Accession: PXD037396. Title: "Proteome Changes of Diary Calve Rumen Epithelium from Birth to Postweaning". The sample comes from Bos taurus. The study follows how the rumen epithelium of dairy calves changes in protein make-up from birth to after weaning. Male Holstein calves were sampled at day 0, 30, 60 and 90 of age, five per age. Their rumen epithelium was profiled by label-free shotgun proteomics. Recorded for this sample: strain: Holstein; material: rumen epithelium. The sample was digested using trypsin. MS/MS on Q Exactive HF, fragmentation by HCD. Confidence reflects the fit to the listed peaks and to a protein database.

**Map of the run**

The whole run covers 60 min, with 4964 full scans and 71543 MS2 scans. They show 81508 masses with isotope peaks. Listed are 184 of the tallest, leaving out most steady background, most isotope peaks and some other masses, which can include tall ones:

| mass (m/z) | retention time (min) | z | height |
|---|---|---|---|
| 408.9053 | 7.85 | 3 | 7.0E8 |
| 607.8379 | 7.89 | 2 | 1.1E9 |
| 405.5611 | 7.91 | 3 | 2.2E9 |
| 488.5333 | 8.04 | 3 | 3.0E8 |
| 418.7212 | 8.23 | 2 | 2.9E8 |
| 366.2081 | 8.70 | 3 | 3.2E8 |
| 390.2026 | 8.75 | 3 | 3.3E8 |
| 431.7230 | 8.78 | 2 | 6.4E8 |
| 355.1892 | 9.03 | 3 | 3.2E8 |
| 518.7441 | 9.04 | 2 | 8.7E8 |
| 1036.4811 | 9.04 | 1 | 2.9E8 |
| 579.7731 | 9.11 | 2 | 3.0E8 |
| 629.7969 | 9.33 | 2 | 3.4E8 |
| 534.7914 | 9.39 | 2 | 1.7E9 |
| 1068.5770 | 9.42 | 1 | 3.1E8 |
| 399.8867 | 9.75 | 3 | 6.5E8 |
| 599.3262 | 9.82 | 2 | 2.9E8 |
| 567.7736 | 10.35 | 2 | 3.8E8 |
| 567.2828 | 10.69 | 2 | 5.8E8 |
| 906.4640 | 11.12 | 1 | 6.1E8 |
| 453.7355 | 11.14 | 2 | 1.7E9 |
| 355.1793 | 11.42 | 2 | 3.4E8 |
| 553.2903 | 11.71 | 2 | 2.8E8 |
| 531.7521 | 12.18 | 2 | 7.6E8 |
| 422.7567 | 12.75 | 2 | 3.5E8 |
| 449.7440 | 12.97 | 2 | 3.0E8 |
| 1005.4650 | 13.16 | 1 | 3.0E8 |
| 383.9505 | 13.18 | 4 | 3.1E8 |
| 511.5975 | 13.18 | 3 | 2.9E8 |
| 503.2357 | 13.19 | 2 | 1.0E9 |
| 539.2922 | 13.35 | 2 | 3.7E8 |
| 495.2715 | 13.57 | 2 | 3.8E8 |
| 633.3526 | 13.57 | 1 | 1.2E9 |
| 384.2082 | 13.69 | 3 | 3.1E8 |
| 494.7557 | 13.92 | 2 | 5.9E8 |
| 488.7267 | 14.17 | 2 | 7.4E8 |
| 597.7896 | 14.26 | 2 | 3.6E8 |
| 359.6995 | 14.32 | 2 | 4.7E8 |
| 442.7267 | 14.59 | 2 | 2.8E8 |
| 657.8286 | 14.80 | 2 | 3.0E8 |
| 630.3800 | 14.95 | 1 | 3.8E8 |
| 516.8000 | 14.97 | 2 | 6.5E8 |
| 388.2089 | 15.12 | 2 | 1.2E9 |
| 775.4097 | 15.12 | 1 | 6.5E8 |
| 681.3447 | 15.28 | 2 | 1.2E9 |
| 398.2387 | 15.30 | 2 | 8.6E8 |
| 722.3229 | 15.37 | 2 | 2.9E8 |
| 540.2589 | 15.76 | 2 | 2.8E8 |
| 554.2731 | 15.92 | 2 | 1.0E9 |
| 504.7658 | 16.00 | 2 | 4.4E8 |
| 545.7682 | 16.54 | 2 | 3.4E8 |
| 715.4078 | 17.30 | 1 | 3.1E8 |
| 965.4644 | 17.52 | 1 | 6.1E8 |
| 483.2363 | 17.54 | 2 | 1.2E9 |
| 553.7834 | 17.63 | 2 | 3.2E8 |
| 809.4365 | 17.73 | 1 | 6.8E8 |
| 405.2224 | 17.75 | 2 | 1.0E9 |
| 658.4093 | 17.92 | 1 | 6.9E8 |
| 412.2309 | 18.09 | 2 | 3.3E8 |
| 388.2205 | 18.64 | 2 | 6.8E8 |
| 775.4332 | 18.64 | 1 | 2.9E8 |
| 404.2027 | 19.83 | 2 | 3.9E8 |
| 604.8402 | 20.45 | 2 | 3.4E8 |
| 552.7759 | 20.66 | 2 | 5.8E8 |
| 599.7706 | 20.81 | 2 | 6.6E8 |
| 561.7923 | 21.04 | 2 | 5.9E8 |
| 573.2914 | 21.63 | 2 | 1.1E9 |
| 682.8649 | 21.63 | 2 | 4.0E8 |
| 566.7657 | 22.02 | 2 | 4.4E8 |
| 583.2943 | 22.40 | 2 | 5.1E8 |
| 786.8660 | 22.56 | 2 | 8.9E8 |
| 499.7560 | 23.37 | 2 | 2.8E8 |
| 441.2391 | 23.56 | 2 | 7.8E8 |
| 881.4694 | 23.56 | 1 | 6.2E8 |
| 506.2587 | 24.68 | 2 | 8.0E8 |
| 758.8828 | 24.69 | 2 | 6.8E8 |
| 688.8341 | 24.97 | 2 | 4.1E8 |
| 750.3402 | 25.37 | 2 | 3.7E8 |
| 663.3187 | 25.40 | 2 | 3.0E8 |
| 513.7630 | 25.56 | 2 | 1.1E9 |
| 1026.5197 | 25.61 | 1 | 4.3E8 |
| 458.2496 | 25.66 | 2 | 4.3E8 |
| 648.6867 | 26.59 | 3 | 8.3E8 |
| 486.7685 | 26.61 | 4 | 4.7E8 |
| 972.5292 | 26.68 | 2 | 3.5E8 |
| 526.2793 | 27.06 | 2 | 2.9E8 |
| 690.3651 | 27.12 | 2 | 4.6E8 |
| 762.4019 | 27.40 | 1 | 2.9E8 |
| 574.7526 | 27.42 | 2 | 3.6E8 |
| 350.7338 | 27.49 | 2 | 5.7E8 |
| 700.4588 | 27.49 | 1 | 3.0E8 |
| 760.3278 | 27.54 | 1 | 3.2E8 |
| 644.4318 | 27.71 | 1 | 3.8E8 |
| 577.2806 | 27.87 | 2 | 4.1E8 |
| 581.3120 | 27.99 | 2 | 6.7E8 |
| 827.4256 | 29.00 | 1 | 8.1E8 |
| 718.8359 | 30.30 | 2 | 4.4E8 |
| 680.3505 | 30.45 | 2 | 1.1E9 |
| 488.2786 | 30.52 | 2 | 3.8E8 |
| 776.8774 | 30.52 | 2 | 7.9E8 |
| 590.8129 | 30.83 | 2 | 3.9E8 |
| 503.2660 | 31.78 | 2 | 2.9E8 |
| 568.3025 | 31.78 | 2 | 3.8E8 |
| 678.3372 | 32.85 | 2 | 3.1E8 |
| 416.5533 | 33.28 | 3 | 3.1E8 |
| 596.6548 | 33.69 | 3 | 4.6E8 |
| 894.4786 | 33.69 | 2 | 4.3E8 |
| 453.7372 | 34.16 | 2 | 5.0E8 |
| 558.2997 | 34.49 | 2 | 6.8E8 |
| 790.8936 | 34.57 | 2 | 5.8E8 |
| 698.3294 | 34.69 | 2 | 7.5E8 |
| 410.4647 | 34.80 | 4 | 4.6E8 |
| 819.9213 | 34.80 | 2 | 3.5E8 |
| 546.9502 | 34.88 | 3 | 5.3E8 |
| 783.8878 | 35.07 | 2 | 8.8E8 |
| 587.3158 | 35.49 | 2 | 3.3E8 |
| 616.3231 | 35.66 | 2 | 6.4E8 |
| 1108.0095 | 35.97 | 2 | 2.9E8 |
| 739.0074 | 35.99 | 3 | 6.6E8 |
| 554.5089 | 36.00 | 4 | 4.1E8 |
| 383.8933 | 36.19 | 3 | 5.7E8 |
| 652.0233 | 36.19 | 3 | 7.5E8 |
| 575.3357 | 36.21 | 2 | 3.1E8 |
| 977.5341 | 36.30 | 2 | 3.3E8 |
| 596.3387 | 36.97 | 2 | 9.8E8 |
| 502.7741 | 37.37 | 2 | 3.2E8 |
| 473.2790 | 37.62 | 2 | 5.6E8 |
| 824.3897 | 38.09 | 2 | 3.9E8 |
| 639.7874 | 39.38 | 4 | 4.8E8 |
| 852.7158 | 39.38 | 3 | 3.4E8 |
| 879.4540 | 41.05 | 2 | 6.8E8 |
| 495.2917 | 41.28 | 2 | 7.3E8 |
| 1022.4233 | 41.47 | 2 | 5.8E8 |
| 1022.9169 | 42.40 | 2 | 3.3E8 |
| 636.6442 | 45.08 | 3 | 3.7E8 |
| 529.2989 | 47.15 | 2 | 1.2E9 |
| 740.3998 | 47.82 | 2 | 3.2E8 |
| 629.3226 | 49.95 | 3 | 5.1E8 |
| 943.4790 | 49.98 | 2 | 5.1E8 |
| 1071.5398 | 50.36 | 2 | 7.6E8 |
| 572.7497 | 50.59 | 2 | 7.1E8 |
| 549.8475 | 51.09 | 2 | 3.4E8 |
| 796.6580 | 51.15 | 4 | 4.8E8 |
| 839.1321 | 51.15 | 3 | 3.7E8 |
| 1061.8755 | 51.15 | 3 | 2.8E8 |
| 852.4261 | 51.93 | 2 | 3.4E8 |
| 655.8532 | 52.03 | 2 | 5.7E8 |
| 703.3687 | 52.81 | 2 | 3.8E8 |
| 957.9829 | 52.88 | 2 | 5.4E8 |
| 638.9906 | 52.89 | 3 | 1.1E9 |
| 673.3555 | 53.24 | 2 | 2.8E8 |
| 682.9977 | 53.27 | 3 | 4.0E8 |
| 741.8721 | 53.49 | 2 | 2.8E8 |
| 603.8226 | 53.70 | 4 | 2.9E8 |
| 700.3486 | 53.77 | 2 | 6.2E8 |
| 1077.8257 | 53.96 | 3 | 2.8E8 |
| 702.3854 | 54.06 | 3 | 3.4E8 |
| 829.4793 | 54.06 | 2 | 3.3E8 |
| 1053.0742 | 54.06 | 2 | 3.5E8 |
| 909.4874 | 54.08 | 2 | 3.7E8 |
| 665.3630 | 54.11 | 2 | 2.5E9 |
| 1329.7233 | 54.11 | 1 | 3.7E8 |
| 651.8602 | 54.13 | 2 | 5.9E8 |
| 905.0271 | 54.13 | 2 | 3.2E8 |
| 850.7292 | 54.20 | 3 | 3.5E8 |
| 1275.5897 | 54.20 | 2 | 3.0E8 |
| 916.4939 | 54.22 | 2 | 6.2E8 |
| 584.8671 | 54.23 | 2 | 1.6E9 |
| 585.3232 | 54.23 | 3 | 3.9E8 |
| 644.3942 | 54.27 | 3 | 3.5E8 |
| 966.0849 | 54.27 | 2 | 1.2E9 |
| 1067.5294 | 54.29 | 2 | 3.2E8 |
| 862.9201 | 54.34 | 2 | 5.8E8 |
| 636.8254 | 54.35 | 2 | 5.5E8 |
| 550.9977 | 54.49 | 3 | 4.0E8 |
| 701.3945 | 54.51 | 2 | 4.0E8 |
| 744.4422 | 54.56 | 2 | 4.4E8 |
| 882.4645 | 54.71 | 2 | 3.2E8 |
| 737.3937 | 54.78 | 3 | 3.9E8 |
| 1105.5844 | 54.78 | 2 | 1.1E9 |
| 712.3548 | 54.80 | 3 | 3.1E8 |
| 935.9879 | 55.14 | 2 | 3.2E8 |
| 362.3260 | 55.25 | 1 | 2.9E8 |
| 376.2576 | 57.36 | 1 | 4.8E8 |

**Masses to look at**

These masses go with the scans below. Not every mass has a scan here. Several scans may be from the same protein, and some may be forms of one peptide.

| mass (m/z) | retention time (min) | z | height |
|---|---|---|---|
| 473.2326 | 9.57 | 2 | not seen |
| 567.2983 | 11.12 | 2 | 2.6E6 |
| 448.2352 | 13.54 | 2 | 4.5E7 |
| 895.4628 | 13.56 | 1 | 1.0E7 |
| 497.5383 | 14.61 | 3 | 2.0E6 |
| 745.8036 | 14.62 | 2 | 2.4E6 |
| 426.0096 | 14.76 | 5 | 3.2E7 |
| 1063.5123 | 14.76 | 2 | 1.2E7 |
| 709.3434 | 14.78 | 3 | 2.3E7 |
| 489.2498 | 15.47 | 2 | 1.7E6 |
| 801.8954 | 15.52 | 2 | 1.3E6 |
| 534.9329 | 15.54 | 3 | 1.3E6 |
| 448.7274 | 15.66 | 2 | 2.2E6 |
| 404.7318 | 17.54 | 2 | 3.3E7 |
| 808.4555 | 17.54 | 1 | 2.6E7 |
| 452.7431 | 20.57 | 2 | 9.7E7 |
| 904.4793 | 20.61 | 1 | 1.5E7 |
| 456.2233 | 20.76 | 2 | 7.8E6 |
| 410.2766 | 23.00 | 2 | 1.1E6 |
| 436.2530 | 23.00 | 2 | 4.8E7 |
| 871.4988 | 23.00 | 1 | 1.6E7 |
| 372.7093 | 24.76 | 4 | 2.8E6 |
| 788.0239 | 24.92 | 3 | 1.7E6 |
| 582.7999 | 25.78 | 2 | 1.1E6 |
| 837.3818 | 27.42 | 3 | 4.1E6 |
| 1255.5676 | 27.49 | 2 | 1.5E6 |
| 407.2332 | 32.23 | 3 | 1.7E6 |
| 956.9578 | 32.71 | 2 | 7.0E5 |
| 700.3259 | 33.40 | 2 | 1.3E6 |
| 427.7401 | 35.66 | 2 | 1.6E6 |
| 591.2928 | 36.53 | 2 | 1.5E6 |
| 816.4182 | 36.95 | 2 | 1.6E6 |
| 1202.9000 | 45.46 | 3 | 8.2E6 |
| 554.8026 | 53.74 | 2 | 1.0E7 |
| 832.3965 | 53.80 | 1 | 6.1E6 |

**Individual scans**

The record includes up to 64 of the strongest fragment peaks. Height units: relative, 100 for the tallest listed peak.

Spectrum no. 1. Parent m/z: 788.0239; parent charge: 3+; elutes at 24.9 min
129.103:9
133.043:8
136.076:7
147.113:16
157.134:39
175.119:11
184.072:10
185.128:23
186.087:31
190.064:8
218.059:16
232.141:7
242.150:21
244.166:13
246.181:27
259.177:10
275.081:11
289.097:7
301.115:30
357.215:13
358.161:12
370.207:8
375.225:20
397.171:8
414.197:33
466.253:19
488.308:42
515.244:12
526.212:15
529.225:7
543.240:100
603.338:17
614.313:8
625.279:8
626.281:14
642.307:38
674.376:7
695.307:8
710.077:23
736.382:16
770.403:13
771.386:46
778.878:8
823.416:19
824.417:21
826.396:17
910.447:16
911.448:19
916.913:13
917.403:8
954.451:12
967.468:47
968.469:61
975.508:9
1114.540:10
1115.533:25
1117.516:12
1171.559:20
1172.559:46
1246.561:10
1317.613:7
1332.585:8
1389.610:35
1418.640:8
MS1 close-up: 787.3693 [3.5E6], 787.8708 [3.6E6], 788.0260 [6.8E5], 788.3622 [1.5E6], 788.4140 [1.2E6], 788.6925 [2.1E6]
First choice: IQQC(cam)PSTETAEYQSLC(cam)PHGR
Certainty: 0.90
Fragment ions:
* 175.119 = y1
* 232.141 = y2
* 466.253 = y4
* 626.281 = y5
* 826.396 = y7
* 954.451 = y8
* 1117.516 = y9
* 1246.561 = y10
* 1317.613 = y11
* 1418.640 = y12
* 916.913 = y16^2
* 242.150 = b2
* 370.207 = b3
* 133.043 = immonium C(cam)
* 136.076 = immonium Y

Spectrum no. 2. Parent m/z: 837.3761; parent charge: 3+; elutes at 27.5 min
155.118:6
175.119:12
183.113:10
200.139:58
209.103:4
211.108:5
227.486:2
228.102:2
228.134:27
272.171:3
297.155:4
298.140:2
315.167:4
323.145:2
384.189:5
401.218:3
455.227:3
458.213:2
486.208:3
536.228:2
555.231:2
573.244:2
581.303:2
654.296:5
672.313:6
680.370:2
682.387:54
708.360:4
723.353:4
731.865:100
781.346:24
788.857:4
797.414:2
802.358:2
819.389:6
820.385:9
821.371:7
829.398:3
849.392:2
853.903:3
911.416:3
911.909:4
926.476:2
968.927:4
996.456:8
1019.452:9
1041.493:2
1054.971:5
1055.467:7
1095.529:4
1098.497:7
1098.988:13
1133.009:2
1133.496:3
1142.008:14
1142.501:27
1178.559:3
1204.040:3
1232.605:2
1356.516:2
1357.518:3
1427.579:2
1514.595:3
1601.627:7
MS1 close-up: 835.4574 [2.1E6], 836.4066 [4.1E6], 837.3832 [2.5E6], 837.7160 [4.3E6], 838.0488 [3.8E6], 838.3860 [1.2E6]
First choice: NLSSATDDEDPPARDEDPLAPER
Certainty: 0.99
Fragment ions:
* 175.119 = y1
* 401.218 = y3
* 682.387 = y6
* 797.414 = y7
* 1041.493 = y9
* 731.865 = y13^2
* 853.903 = y15^2
* 911.416 = y16^2
* 968.927 = y17^2
* 1019.452 = y18^2
* 1054.971 = y19^2
* 1098.497 = y20^2
* 1142.008 = y21^2
* 228.134 = b2
* 315.167 = b3
* 1055.467 = b20^2
* 723.353 = y13-NH3^2
* 1133.009 = y21-H2O^2
* 1133.496 = y21-NH3^2
* 211.108 = b2-NH3
* 297.155 = b3-H2O
* 298.140 = b3-NH3
* 384.189 = b4-H2O
* 455.227 = b5-H2O
* 200.139 = a2
* 1142.501 = y21^2 iso1

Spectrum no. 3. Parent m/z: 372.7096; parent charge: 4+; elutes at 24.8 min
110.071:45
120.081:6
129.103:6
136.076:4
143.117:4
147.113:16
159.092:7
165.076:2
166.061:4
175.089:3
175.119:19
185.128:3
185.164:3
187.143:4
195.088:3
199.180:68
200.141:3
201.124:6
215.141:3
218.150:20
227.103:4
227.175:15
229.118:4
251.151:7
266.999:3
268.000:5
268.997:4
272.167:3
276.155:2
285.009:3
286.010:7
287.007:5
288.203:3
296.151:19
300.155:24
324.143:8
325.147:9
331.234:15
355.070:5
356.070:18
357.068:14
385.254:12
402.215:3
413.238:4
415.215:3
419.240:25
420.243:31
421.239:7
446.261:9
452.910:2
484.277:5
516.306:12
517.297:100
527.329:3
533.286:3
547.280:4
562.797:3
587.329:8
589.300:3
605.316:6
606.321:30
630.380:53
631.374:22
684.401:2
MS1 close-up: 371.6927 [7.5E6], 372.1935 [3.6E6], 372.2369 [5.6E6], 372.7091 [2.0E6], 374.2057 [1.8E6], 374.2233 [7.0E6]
First choice: LLHTLEGHAMPIR
Certainty: 0.99
Fragment ions:
* 175.119 = y1
* 288.203 = y2
* 385.254 = y3
* 587.329 = y5
* 562.797 = y10^2
* 227.175 = b2
* 199.180 = a2
* 300.155 = LEG internal
* 110.071 = immonium H

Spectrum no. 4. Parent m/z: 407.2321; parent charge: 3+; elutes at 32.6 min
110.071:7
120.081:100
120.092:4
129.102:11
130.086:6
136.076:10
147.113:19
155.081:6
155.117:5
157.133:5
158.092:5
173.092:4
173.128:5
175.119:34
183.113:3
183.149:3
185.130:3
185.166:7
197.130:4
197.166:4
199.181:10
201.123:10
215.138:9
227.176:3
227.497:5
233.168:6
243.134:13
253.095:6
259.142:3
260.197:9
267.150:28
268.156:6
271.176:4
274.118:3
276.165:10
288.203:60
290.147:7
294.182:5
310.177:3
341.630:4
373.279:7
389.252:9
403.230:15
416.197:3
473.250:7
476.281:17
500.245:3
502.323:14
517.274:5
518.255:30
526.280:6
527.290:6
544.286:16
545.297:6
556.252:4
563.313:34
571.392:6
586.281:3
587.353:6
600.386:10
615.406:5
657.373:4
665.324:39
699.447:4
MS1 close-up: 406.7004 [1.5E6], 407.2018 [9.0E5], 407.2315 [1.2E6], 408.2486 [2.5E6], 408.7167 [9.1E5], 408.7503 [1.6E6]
First choice: KSWAALSSLTR
Certainty: 0.99
Fragment ions:
* 175.119 = y1
* 276.165 = y2
* 389.252 = y3
* 476.281 = y4
* 563.313 = y5
* 473.250 = b4
* 544.286 = b5
* 657.373 = b6
* 158.092 = y1-NH3
* 259.142 = y2-NH3
* 545.297 = y5-H2O
* 526.280 = b5-H2O

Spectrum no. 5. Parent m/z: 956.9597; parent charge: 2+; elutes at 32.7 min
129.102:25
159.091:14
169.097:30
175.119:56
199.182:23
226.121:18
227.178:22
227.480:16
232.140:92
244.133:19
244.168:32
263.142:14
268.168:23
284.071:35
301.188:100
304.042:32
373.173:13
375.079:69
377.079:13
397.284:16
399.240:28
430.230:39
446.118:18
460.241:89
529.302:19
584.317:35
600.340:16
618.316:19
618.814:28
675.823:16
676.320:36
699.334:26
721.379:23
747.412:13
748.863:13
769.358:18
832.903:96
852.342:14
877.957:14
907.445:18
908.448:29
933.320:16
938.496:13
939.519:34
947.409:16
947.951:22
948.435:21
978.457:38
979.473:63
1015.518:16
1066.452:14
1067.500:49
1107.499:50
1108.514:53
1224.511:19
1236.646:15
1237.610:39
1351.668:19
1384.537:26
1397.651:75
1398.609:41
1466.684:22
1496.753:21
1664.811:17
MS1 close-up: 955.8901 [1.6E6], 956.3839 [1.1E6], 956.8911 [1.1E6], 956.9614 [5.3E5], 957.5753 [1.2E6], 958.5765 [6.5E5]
First choice: FTPAVC(cam)GLSC(cam)VHGPTGPR
Certainty: 0.90
Fragment ions:
* 175.119 = y1
* 584.317 = y6
* 721.379 = y7
* 1067.500 = y10
* 1237.610 = y12
* 1397.651 = y13
* 699.334 = y13^2
* 748.863 = y14^2
* 1664.811 = y16
* 832.903 = y16^2
* 676.320 = b6
* 947.951 = prec-H2O^2
* 948.435 = prec-NH3^2
* 268.168 = PAV internal

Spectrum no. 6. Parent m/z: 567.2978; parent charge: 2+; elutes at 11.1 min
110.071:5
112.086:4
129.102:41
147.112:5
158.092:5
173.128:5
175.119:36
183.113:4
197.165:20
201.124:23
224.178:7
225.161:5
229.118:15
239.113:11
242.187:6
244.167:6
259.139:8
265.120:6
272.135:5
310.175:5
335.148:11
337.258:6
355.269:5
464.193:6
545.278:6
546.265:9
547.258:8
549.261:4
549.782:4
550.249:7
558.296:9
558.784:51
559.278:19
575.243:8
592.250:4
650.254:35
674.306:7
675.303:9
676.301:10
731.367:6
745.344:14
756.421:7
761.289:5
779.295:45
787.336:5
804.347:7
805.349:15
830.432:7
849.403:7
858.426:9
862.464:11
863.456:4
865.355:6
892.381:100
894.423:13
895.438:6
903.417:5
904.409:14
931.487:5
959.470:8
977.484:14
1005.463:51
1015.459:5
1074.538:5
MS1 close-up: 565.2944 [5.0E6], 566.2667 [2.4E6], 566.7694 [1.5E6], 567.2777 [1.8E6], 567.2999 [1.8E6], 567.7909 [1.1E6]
First choice: RDSSEVALTR
Certainty: 0.99
Fragment ions:
* 175.119 = y1
* 862.464 = y8
* 977.484 = y9
* 272.135 = b2
* 575.243 = b5
* 674.306 = b6
* 745.344 = b7
* 858.426 = b8
* 959.470 = b9
* 158.092 = y1-NH3
* 259.139 = y2-NH3
* 830.432 = a8
* 931.487 = a9
* 558.296 = prec-H2O^2
* 558.784 = prec-NH3^2
* 112.086 = immonium R-NH3
Probable co-eluting peptide: KLLEGEEC(cam)R/2 at m/z 567.28, with b2 242.187, y2 335.148, b3 355.269, y3 464.193, y5 650.254, y6 779.295, y7 892.381, y8 1005.463

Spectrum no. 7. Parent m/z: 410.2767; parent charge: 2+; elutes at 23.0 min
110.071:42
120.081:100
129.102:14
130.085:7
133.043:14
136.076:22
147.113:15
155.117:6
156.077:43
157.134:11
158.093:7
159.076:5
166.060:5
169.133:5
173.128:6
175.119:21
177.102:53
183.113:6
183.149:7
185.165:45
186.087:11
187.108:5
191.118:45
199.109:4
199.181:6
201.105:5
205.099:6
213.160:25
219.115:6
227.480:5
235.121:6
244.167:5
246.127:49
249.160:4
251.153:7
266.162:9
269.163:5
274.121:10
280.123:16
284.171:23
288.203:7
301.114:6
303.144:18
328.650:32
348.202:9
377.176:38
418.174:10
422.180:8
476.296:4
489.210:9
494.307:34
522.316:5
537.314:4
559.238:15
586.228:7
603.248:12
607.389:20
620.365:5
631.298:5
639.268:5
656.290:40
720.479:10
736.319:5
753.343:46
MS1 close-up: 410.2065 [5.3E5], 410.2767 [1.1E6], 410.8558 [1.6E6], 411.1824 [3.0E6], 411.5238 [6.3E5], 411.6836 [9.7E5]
First choice: VLLPLHK
Certainty: 0.95
Fragment ions:
* 147.113 = y1
* 284.171 = y2
* 494.307 = y4
* 607.389 = y5
* 720.479 = y6
* 213.160 = b2
* 129.102 = y1-H2O
* 130.085 = y1-NH3
* 266.162 = y2-H2O
* 476.296 = y4-H2O
* 185.165 = a2
* 348.202 = PLH internal
* 110.071 = immonium H
Probable co-eluting peptide: GFC(cam)LPPHC(cam)SR/3 at m/z 410.86, with y1 175.119, b2 205.099, y3 422.180, y4 559.238, y5 656.290, y6 753.343

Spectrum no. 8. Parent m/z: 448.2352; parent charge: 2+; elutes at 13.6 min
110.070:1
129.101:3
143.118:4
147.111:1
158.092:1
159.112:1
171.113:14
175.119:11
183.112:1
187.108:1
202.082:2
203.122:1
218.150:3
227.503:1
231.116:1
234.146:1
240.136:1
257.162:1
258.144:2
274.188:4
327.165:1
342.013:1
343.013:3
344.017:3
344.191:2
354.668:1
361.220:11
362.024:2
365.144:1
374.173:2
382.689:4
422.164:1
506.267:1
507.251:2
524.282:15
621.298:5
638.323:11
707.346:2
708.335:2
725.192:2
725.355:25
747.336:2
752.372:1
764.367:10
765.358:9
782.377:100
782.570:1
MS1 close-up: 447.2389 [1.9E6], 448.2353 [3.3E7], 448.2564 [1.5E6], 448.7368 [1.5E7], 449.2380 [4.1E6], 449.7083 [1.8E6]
First choice: IGSNYSVR
Certainty: 0.99
Fragment ions:
* 175.119 = y1
* 274.188 = y2
* 361.220 = y3
* 524.282 = y4
* 638.323 = y5
* 725.355 = y6
* 782.377 = y7
* 171.113 = b2
* 258.144 = b3
* 158.092 = y1-NH3
* 257.162 = y2-NH3
* 344.191 = y3-NH3
* 506.267 = y4-H2O
* 507.251 = y4-NH3
* 621.298 = y5-NH3
* 707.346 = y6-H2O
* 708.335 = y6-NH3
* 354.668 = y6-NH3^2
* 764.367 = y7-H2O
* 765.358 = y7-NH3
* 382.689 = y7-H2O^2
* 240.136 = b3-H2O
* 143.118 = a2
* 159.112 = SV-CO internal
* 187.108 = SV internal
* 202.082 = SN internal
* 365.144 = SNY internal
* 422.164 = GSNY internal

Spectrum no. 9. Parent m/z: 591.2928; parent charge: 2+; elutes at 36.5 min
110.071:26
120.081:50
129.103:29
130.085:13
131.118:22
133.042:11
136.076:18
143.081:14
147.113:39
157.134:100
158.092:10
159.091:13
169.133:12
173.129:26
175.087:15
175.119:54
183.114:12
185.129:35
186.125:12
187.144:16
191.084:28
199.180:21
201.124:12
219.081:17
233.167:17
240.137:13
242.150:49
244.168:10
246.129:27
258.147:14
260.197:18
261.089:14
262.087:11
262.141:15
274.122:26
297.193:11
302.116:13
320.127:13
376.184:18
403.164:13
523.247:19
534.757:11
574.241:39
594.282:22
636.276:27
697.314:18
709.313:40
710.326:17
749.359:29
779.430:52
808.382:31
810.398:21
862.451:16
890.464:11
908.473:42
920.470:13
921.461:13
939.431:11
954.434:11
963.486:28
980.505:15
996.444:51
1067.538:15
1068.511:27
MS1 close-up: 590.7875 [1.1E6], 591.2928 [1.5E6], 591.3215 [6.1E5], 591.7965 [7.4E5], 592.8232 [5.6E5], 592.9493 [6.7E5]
First choice: ALGMVDAFNDK via the M+1 peak
Certainty: 0.90
Other candidates: LC(cam)EGFSEVLK, probability 0.05
More than one sequence is compatible with the scan.
Fragment ions (first sequence):
* 147.113 = y1
* 262.141 = y2
* 376.184 = y3
* 523.247 = y4
* 594.282 = y5
* 709.313 = y6
* 808.382 = y7
* 939.431 = y8
* 996.444 = y9
* 185.129 = b2
* 242.150 = b3
* 129.103 = y1-H2O
* 130.085 = y1-NH3
* 157.134 = a2
* 403.164 = GMVD internal
* 120.081 = immonium F

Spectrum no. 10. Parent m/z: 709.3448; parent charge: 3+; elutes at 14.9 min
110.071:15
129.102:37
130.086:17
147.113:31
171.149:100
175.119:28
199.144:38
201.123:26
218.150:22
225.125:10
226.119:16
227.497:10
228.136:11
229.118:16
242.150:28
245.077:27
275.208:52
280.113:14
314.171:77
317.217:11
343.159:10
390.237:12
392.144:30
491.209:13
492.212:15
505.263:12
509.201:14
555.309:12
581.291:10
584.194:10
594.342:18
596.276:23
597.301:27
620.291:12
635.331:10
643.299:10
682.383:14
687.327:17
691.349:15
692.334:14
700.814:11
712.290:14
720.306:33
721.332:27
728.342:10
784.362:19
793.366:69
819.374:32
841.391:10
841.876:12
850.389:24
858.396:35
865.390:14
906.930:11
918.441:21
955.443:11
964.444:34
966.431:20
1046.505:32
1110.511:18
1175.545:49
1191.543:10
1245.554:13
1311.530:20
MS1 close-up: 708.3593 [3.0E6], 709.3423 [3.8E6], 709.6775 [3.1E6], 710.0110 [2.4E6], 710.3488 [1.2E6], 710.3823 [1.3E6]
First choice: VVDLNPDKNC(cam)IHTDDDKK
Certainty: 0.99
Fragment ions:
* 147.113 = y1
* 275.208 = y2
* 390.237 = y3
* 505.263 = y4
* 620.291 = y5
* 721.332 = y6
* 858.396 = y7
* 1245.554 = y10
* 687.327 = y11^2
* 793.366 = y13^2
* 850.389 = y14^2
* 906.930 = y15^2
* 964.444 = y16^2
* 643.299 = y16^3
* 199.144 = b2
* 314.171 = b3
* 129.102 = y1-H2O
* 130.086 = y1-NH3
* 784.362 = y13-H2O^2
* 841.391 = y14-H2O^2
* 841.876 = y14-NH3^2
* 955.443 = y16-H2O^2
* 171.149 = a2
* 201.123 = DL-CO internal
* 228.136 = LN internal
* 229.118 = DL internal
* 343.159 = DLN internal
* 728.342 = PDKNC(cam)I internal
* 110.071 = immonium H

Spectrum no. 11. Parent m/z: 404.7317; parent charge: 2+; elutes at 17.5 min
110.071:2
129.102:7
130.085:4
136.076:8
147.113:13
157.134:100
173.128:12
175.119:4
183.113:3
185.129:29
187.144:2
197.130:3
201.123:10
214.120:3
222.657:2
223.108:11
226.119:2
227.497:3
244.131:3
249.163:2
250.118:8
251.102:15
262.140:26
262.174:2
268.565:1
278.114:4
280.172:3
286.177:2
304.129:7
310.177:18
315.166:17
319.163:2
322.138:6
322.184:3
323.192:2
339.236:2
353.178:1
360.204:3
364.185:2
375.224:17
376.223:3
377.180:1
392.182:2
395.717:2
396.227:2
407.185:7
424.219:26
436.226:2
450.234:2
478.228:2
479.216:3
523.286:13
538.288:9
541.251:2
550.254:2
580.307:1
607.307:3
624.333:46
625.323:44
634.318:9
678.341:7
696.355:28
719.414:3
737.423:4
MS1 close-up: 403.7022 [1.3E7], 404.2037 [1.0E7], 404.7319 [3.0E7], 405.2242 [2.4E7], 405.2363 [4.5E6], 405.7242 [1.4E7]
First choice: ALTVNYK
Certainty: 0.99
Fragment ions:
* 147.113 = y1
* 310.177 = y2
* 424.219 = y3
* 523.286 = y4
* 624.333 = y5
* 737.423 = y6
* 185.129 = b2
* 286.177 = b3
* 129.102 = y1-H2O
* 130.085 = y1-NH3
* 607.307 = y5-NH3
* 719.414 = y6-H2O
* 360.204 = y6-H2O^2
* 157.134 = a2
* 173.128 = TV-CO internal
* 183.113 = TV-H2O internal
* 201.123 = TV internal
* 214.120 = VN internal
* 250.118 = NY-CO internal
* 278.114 = NY internal
* 315.166 = TVN internal
* 377.180 = VNY internal
* 478.228 = TVNY internal
* 136.076 = immonium Y

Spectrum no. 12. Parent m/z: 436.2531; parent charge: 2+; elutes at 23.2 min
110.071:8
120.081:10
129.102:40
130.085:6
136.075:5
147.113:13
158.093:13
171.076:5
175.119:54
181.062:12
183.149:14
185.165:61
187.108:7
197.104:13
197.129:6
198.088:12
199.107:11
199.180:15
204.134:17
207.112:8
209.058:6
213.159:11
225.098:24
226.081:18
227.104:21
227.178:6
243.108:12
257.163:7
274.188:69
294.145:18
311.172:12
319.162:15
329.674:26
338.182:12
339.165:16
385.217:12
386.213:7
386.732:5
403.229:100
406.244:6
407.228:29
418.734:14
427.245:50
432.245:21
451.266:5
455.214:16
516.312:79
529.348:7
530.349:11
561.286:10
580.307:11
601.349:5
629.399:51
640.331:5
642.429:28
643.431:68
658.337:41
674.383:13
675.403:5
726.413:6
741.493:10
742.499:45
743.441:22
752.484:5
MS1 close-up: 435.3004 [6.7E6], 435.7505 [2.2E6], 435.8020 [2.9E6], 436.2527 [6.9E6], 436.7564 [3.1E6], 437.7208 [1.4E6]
First choice: QNLIEVR
Certainty: 0.99
Fragment ions:
* 175.119 = y1
* 274.188 = y2
* 403.229 = y3
* 516.312 = y4
* 629.399 = y5
* 743.441 = y6
* 243.108 = b2
* 158.093 = y1-NH3
* 257.163 = y2-NH3
* 385.217 = y3-H2O
* 726.413 = y6-NH3
* 225.098 = b2-H2O
* 226.081 = b2-NH3
* 338.182 = b3-H2O
* 339.165 = b3-NH3
* 451.266 = b4-H2O
* 580.307 = b5-H2O
* 427.245 = prec-H2O^2

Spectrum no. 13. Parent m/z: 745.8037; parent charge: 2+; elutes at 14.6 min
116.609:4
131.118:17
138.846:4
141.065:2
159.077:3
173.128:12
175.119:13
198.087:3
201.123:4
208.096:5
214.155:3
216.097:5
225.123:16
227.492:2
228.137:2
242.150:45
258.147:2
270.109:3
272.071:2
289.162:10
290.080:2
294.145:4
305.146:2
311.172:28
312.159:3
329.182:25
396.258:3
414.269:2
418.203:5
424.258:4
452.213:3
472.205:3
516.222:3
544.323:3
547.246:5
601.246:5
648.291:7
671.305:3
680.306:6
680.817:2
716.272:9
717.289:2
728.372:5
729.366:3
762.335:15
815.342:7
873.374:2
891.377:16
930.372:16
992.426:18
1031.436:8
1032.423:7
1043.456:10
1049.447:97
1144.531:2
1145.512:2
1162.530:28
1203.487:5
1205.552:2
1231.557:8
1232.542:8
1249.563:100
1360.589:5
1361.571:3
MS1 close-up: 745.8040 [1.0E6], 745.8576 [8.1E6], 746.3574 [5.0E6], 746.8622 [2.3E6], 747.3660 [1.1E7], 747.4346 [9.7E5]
First choice: GTEC(cam)LDVDEC(cam)HR
Certainty: 0.90
Fragment ions:
* 175.119 = y1
* 472.205 = y3
* 601.246 = y4
* 716.272 = y5
* 815.342 = y6
* 930.372 = y7
* 1043.456 = y8
* 1203.487 = y9
* 717.289 = y11^2
* 159.077 = b2
* 141.065 = b2-H2O
* 270.109 = b3-H2O

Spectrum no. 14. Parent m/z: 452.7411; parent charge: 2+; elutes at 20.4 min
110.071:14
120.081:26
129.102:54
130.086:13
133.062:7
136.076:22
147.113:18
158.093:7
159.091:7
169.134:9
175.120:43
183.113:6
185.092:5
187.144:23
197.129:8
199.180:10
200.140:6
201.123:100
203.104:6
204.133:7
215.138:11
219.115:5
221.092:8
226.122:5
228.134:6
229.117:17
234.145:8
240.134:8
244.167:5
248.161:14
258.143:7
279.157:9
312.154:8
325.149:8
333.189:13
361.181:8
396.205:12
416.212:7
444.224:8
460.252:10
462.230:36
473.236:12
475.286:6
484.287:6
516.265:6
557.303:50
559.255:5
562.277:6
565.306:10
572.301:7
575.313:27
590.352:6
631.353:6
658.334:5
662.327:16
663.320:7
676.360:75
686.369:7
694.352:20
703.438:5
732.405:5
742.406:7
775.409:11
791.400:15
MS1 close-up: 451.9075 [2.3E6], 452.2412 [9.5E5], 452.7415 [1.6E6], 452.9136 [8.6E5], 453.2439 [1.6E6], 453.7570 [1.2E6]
First choice: DITLEASR
Certainty: 0.99
Fragment ions:
* 175.120 = y1
* 333.189 = y3
* 462.230 = y4
* 575.313 = y5
* 676.360 = y6
* 229.117 = b2
* 158.093 = y1-NH3
* 557.303 = y5-H2O
* 279.157 = y5-H2O^2
* 312.154 = b3-H2O
* 201.123 = a2
* 444.224 = prec-NH3^2
* 187.144 = IT-CO internal
* 197.129 = IT-H2O internal
* 215.138 = IT internal

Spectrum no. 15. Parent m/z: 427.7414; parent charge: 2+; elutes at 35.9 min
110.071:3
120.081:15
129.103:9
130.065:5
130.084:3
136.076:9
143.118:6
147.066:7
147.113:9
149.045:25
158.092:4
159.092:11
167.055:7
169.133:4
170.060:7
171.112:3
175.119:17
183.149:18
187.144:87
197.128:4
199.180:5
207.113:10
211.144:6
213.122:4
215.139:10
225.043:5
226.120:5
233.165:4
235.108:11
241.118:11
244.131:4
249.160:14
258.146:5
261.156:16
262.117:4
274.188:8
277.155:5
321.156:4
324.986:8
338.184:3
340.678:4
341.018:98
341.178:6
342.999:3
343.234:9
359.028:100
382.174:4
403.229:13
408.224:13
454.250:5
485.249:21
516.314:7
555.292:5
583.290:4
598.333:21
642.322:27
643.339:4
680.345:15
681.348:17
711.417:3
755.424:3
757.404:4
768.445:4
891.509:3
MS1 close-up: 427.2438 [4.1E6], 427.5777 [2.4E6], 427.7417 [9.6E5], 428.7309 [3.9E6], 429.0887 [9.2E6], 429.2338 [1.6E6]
Relative to scan 12, the neutral mass is about 17.02 Da lighter. Recurring here: scan 12's y1, y2, y3 and y4.
First choice: (pyro)-QNLIEVR
Certainty: 0.90
Fragment ions:
* 175.119 = y1
* 274.188 = y2
* 403.229 = y3
* 516.314 = y4
* 158.092 = y1-NH3
* 321.156 = b3-H2O

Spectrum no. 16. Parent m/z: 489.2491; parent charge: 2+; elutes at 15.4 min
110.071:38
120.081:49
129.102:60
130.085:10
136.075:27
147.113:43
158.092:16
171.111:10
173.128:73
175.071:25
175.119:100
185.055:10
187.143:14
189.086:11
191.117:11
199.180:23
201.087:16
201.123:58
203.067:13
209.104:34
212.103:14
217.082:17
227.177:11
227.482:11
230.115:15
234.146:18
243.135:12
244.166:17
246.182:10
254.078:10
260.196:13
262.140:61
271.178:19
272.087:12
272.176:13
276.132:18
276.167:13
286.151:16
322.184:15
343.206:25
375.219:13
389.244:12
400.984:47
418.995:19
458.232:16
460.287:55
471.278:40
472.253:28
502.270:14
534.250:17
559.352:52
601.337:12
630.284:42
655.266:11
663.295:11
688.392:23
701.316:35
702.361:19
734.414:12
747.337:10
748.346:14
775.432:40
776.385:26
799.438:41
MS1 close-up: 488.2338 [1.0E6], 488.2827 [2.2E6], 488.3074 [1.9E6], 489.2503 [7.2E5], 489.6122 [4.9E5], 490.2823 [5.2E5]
First choice: DSSEVALTR
Certainty: 0.99
Fragment ions:
* 175.119 = y1
* 276.167 = y2
* 389.244 = y3
* 460.287 = y4
* 559.352 = y5
* 688.392 = y6
* 775.432 = y7
* 203.067 = b2
* 158.092 = y1-NH3
* 271.178 = y5-H2O^2
* 185.055 = b2-H2O
* 272.087 = b3-H2O
* 175.071 = a2

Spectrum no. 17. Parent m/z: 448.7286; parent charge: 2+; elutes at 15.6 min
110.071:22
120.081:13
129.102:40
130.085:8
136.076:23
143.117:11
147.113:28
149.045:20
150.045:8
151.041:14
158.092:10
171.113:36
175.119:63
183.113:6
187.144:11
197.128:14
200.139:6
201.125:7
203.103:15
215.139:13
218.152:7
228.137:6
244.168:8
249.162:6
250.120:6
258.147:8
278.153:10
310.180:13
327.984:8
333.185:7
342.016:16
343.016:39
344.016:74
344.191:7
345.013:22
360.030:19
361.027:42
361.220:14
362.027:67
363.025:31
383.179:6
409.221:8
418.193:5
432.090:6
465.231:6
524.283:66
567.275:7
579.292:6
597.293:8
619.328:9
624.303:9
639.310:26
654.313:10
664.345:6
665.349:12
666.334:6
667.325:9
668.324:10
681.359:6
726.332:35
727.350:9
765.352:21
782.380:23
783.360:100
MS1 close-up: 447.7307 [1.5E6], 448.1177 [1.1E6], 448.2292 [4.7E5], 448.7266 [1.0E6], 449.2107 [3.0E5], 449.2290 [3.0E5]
Compared with scan 8, this peptide measures about 0.99 Da heavier. The peaks in common include scan 8's b2, b3, y1, y3 and y4. Shifted by that mass: scan 8's y5 to 639.310, y7 to 783.360.
First choice: IGSN(deam)YSVR
Certainty: 0.99
Fragment ions:
* 175.119 = y1
* 361.220 = y3
* 524.283 = y4
* 639.310 = y5
* 783.360 = y7
* 171.113 = b2
* 258.147 = b3
* 158.092 = y1-NH3
* 344.191 = y3-NH3
* 765.352 = y7-H2O
* 383.179 = y7-H2O^2
* 143.117 = a2
* 136.076 = immonium Y

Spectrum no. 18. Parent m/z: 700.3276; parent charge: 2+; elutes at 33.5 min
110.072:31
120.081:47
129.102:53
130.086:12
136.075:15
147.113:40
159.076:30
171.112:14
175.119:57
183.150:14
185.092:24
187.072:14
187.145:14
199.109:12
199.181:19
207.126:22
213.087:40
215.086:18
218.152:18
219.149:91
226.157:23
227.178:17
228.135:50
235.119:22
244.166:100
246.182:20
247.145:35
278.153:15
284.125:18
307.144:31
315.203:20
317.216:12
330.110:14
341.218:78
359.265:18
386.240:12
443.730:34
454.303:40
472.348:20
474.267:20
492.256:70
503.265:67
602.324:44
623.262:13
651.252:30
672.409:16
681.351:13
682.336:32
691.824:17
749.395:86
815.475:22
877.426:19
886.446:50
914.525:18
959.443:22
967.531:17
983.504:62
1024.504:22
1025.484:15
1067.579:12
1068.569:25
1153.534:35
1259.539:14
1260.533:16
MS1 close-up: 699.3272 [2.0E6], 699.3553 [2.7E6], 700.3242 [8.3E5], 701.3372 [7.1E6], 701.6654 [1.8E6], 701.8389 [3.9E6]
First choice: C(pyrocam)VSSPHFQVAER
Certainty: 0.70
Fragment ions:
* 175.119 = y1
* 474.267 = y4
* 602.324 = y5
* 749.395 = y6
* 886.446 = y7
* 443.730 = y7^2
* 983.504 = y8
* 492.256 = y8^2
* 330.110 = b3
* 651.252 = b6
* 215.086 = a2
* 623.262 = a6
* 110.072 = immonium H
* 120.081 = immonium F

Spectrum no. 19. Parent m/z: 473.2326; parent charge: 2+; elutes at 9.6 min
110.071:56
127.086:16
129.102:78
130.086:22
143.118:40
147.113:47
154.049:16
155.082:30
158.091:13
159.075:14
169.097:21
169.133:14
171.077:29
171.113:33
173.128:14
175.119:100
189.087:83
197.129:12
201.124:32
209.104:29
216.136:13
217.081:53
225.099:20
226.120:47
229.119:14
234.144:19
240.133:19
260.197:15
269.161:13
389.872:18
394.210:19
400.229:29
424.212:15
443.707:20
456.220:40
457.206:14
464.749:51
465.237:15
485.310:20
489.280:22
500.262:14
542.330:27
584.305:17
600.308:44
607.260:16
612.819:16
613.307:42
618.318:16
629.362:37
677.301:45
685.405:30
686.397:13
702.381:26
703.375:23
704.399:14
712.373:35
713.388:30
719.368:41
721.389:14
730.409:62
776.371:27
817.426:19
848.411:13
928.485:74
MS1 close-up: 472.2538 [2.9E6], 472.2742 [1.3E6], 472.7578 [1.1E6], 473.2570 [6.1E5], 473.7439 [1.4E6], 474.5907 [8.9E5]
First choice: GPALC(cam)GSQR
Certainty: 0.90
Fragment ions:
* 175.119 = y1
* 607.260 = y5
* 155.082 = b2
* 226.120 = b3
* 158.091 = y1-NH3
* 127.086 = a2

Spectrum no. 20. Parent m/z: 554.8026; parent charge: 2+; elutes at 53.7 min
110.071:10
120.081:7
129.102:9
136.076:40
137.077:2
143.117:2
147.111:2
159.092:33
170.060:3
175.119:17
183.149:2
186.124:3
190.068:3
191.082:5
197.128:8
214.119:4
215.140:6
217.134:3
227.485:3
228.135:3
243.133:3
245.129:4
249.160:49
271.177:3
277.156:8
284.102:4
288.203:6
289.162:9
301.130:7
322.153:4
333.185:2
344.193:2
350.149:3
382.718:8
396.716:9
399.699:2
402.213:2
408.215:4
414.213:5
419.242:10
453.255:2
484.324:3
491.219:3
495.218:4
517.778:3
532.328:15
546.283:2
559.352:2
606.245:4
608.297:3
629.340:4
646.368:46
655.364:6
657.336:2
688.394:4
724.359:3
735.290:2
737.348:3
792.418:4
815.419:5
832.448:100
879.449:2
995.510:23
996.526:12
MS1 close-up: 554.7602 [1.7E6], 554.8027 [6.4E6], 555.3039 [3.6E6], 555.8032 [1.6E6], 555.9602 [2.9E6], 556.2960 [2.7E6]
First choice: LYWNLMLR
Certainty: 0.99
Fragment ions:
* 175.119 = y1
* 288.203 = y2
* 419.242 = y3
* 532.328 = y4
* 646.368 = y5
* 832.448 = y6
* 995.510 = y7
* 277.156 = b2
* 271.177 = y2-NH3
* 402.213 = y3-NH3
* 629.340 = y5-NH3
* 815.419 = y6-NH3
* 408.215 = y6-NH3^2
* 249.160 = a2
* 546.283 = prec-NH3^2
* 228.135 = NL internal
* 301.130 = WN internal
* 322.153 = YW-CO internal
* 350.149 = YW internal
* 414.213 = WNL internal
* 136.076 = immonium Y
* 159.092 = immonium W
* 137.077 = immonium Y iso1

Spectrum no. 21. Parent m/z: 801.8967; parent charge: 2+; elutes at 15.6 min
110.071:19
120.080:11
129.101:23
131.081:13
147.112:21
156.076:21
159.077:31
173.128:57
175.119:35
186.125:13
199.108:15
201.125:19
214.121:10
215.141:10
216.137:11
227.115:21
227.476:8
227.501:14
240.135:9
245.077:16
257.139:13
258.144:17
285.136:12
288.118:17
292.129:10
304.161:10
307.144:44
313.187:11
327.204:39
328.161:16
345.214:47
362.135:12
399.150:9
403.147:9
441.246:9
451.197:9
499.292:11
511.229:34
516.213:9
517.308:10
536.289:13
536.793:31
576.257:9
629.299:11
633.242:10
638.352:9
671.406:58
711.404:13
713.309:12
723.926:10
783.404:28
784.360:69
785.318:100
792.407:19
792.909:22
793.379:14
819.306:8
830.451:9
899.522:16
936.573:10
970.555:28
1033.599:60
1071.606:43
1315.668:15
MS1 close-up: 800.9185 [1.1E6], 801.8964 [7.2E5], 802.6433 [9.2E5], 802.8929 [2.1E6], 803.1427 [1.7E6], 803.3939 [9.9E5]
First choice: SAEDETADLPTKPTK
Certainty: 0.99
Fragment ions:
* 147.112 = y1
* 345.214 = y3
* 671.406 = y6
* 899.522 = y8
* 970.555 = y9
* 1071.606 = y10
* 1315.668 = y12
* 159.077 = b2
* 288.118 = b3
* 403.147 = b4
* 633.242 = b6
* 819.306 = b8
* 129.101 = y1-H2O
* 327.204 = y3-H2O
* 131.081 = a2
* 793.379 = prec-NH3^2

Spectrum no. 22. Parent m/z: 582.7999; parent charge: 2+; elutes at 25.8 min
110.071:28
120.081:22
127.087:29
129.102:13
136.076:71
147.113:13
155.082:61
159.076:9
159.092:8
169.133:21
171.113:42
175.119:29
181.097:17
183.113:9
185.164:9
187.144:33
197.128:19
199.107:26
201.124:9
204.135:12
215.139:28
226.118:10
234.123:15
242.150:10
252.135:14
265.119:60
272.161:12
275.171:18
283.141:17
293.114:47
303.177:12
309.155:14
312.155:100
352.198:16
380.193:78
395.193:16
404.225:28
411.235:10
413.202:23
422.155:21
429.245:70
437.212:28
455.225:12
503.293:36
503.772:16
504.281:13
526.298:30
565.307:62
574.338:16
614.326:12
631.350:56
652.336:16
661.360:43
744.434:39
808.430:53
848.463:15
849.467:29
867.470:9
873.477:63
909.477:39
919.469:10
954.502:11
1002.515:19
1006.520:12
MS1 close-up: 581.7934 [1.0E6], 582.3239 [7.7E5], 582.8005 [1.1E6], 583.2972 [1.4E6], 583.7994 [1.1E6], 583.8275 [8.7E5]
First choice: ASPTFSSALQR
Certainty: 0.90
Fragment ions:
* 175.119 = y1
* 303.177 = y2
* 574.338 = y5
* 661.360 = y6
* 808.430 = y7
* 909.477 = y8
* 1006.520 = y9
* 503.772 = y9^2
* 159.076 = b2
* 120.081 = immonium F
Probable co-eluting peptide: YEELQVTAGR/2 at m/z 583.29, with b2 293.114, y4 404.225, b3 422.155, y5 503.293, y6 631.350, y7 744.434, y8 873.477, y9 1002.515

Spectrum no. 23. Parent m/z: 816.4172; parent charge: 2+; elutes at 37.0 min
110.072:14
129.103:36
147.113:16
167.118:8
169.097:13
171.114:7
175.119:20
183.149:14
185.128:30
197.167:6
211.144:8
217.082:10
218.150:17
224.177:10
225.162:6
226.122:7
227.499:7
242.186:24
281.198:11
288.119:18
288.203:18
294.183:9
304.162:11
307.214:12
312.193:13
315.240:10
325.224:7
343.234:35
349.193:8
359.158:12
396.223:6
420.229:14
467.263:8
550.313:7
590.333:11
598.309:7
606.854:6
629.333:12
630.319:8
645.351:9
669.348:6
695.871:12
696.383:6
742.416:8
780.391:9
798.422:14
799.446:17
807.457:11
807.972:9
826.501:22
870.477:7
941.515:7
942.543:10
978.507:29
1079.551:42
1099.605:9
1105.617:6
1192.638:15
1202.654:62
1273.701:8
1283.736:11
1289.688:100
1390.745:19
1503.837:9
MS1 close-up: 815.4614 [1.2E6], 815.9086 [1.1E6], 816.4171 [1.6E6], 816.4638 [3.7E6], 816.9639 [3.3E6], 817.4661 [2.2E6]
First choice: SEAAAPYTVLAQSAPR
Certainty: 0.90
Fragment ions:
* 175.119 = y1
* 629.333 = y6
* 742.416 = y7
* 942.543 = y9
* 1105.617 = y10
* 1202.654 = y11
* 1273.701 = y12
* 217.082 = b2
* 288.119 = b3
* 359.158 = b4
Probable co-eluting peptide: KLTPITYPQGLAMAK/2 at m/z 816.46, with y1 147.113, y2 218.150, b2 242.186, b3 343.234, y3 349.193, y4 420.229, y6 590.333, y9 978.507, y10 1079.551, y11 1192.638, b12 1283.736, y12 1289.688, y13 1390.745

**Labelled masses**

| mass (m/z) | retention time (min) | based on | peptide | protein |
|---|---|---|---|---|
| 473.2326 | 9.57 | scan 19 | GPALC(cam)GSQR | LTBP4 |
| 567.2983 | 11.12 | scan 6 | RDSSEVALTR | LAD1 |
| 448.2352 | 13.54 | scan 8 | IGSNYSVR | SQOR |
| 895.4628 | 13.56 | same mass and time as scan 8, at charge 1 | IGSNYSVR | SQOR |
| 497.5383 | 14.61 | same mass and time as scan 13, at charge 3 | GTEC(cam)LDVDEC(cam)HR | LTBP4 |
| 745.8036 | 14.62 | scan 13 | GTEC(cam)LDVDEC(cam)HR | LTBP4 |
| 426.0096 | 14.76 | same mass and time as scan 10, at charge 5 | VVDLNPDKNC(cam)IHTDDDKK | SQOR |
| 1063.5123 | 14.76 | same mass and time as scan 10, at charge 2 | VVDLNPDKNC(cam)IHTDDDKK | SQOR |
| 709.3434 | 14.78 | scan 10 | VVDLNPDKNC(cam)IHTDDDKK | SQOR |
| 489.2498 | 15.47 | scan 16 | DSSEVALTR | LAD1 |
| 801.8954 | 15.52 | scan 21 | SAEDETADLPTKPTK | PCNP |
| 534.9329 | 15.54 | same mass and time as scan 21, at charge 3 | SAEDETADLPTKPTK | PCNP |
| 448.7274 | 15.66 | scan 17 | IGSN(deam)YSVR | SQOR |
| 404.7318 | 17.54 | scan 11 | ALTVNYK | SQOR |
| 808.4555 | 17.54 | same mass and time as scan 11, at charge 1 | ALTVNYK | SQOR |
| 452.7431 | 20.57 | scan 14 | DITLEASR | PPP2R2A |
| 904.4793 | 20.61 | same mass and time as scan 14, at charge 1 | DITLEASR | PPP2R2A |
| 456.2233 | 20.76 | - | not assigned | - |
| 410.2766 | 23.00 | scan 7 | VLLPLHK | PPP2R5D |
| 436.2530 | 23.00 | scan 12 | QNLIEVR | SQOR |
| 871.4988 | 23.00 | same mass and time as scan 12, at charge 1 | QNLIEVR | SQOR |
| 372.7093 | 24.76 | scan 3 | LLHTLEGHAMPIR | SKIC8 |
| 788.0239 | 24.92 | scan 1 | IQQC(cam)PSTETAEYQSLC(cam)PHGR | LTBP4 |
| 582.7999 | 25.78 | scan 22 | ASPTFSSALQR | LAD1 |
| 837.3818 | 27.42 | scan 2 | NLSSATDDEDPPARDEDPLAPER | LAD1 |
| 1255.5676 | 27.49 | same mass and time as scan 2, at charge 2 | NLSSATDDEDPPARDEDPLAPER | LAD1 |
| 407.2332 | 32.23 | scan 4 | KSWAALSSLTR | LAD1 |
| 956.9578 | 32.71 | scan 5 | FTPAVC(cam)GLSC(cam)VHGPTGPR | LTBP4 |
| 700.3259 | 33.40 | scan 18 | C(pyrocam)VSSPHFQVAER (uncertain) | PPP2R5D, if the peptide is right |
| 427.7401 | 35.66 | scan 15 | (pyro)-QNLIEVR | SQOR |
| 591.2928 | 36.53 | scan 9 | ALGMVDAFNDK via the M+1 peak | a variant or close relative of Serpin family B member 4 (G3X8C3) |
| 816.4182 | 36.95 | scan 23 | SEAAAPYTVLAQSAPR | LTBP4 |
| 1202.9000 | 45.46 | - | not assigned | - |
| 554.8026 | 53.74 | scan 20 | LYWNLMLR | SQOR |
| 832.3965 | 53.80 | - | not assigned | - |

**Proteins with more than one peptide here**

- Scans 1, 5, 13, 19 and 23: 5 peptides of Latent-transforming growth factor beta-binding protein 4 (LTBP4, A0AAA9T4E5). These scans cover residues 36-53, 194-209, 553-564, 897-905 and 1147-1166 of its 1551 residues.
- Scans 2, 4, 6, 16 and 22: 5 peptides of Ladinin 1 (LAD1, A0A3S5ZP82). These scans cover residues 6-16, 36-58, 298-308 and 322-331 of its 668 residues.
- Scans 8, 10, 11, 12, 15, 17 and 20: 5 peptides of Sulfide:quinone oxidoreductase, mitochondrial (SQOR, F1MKF8). These scans cover residues 118-135, 166-173, 254-267 and 425-432 of its 450 residues.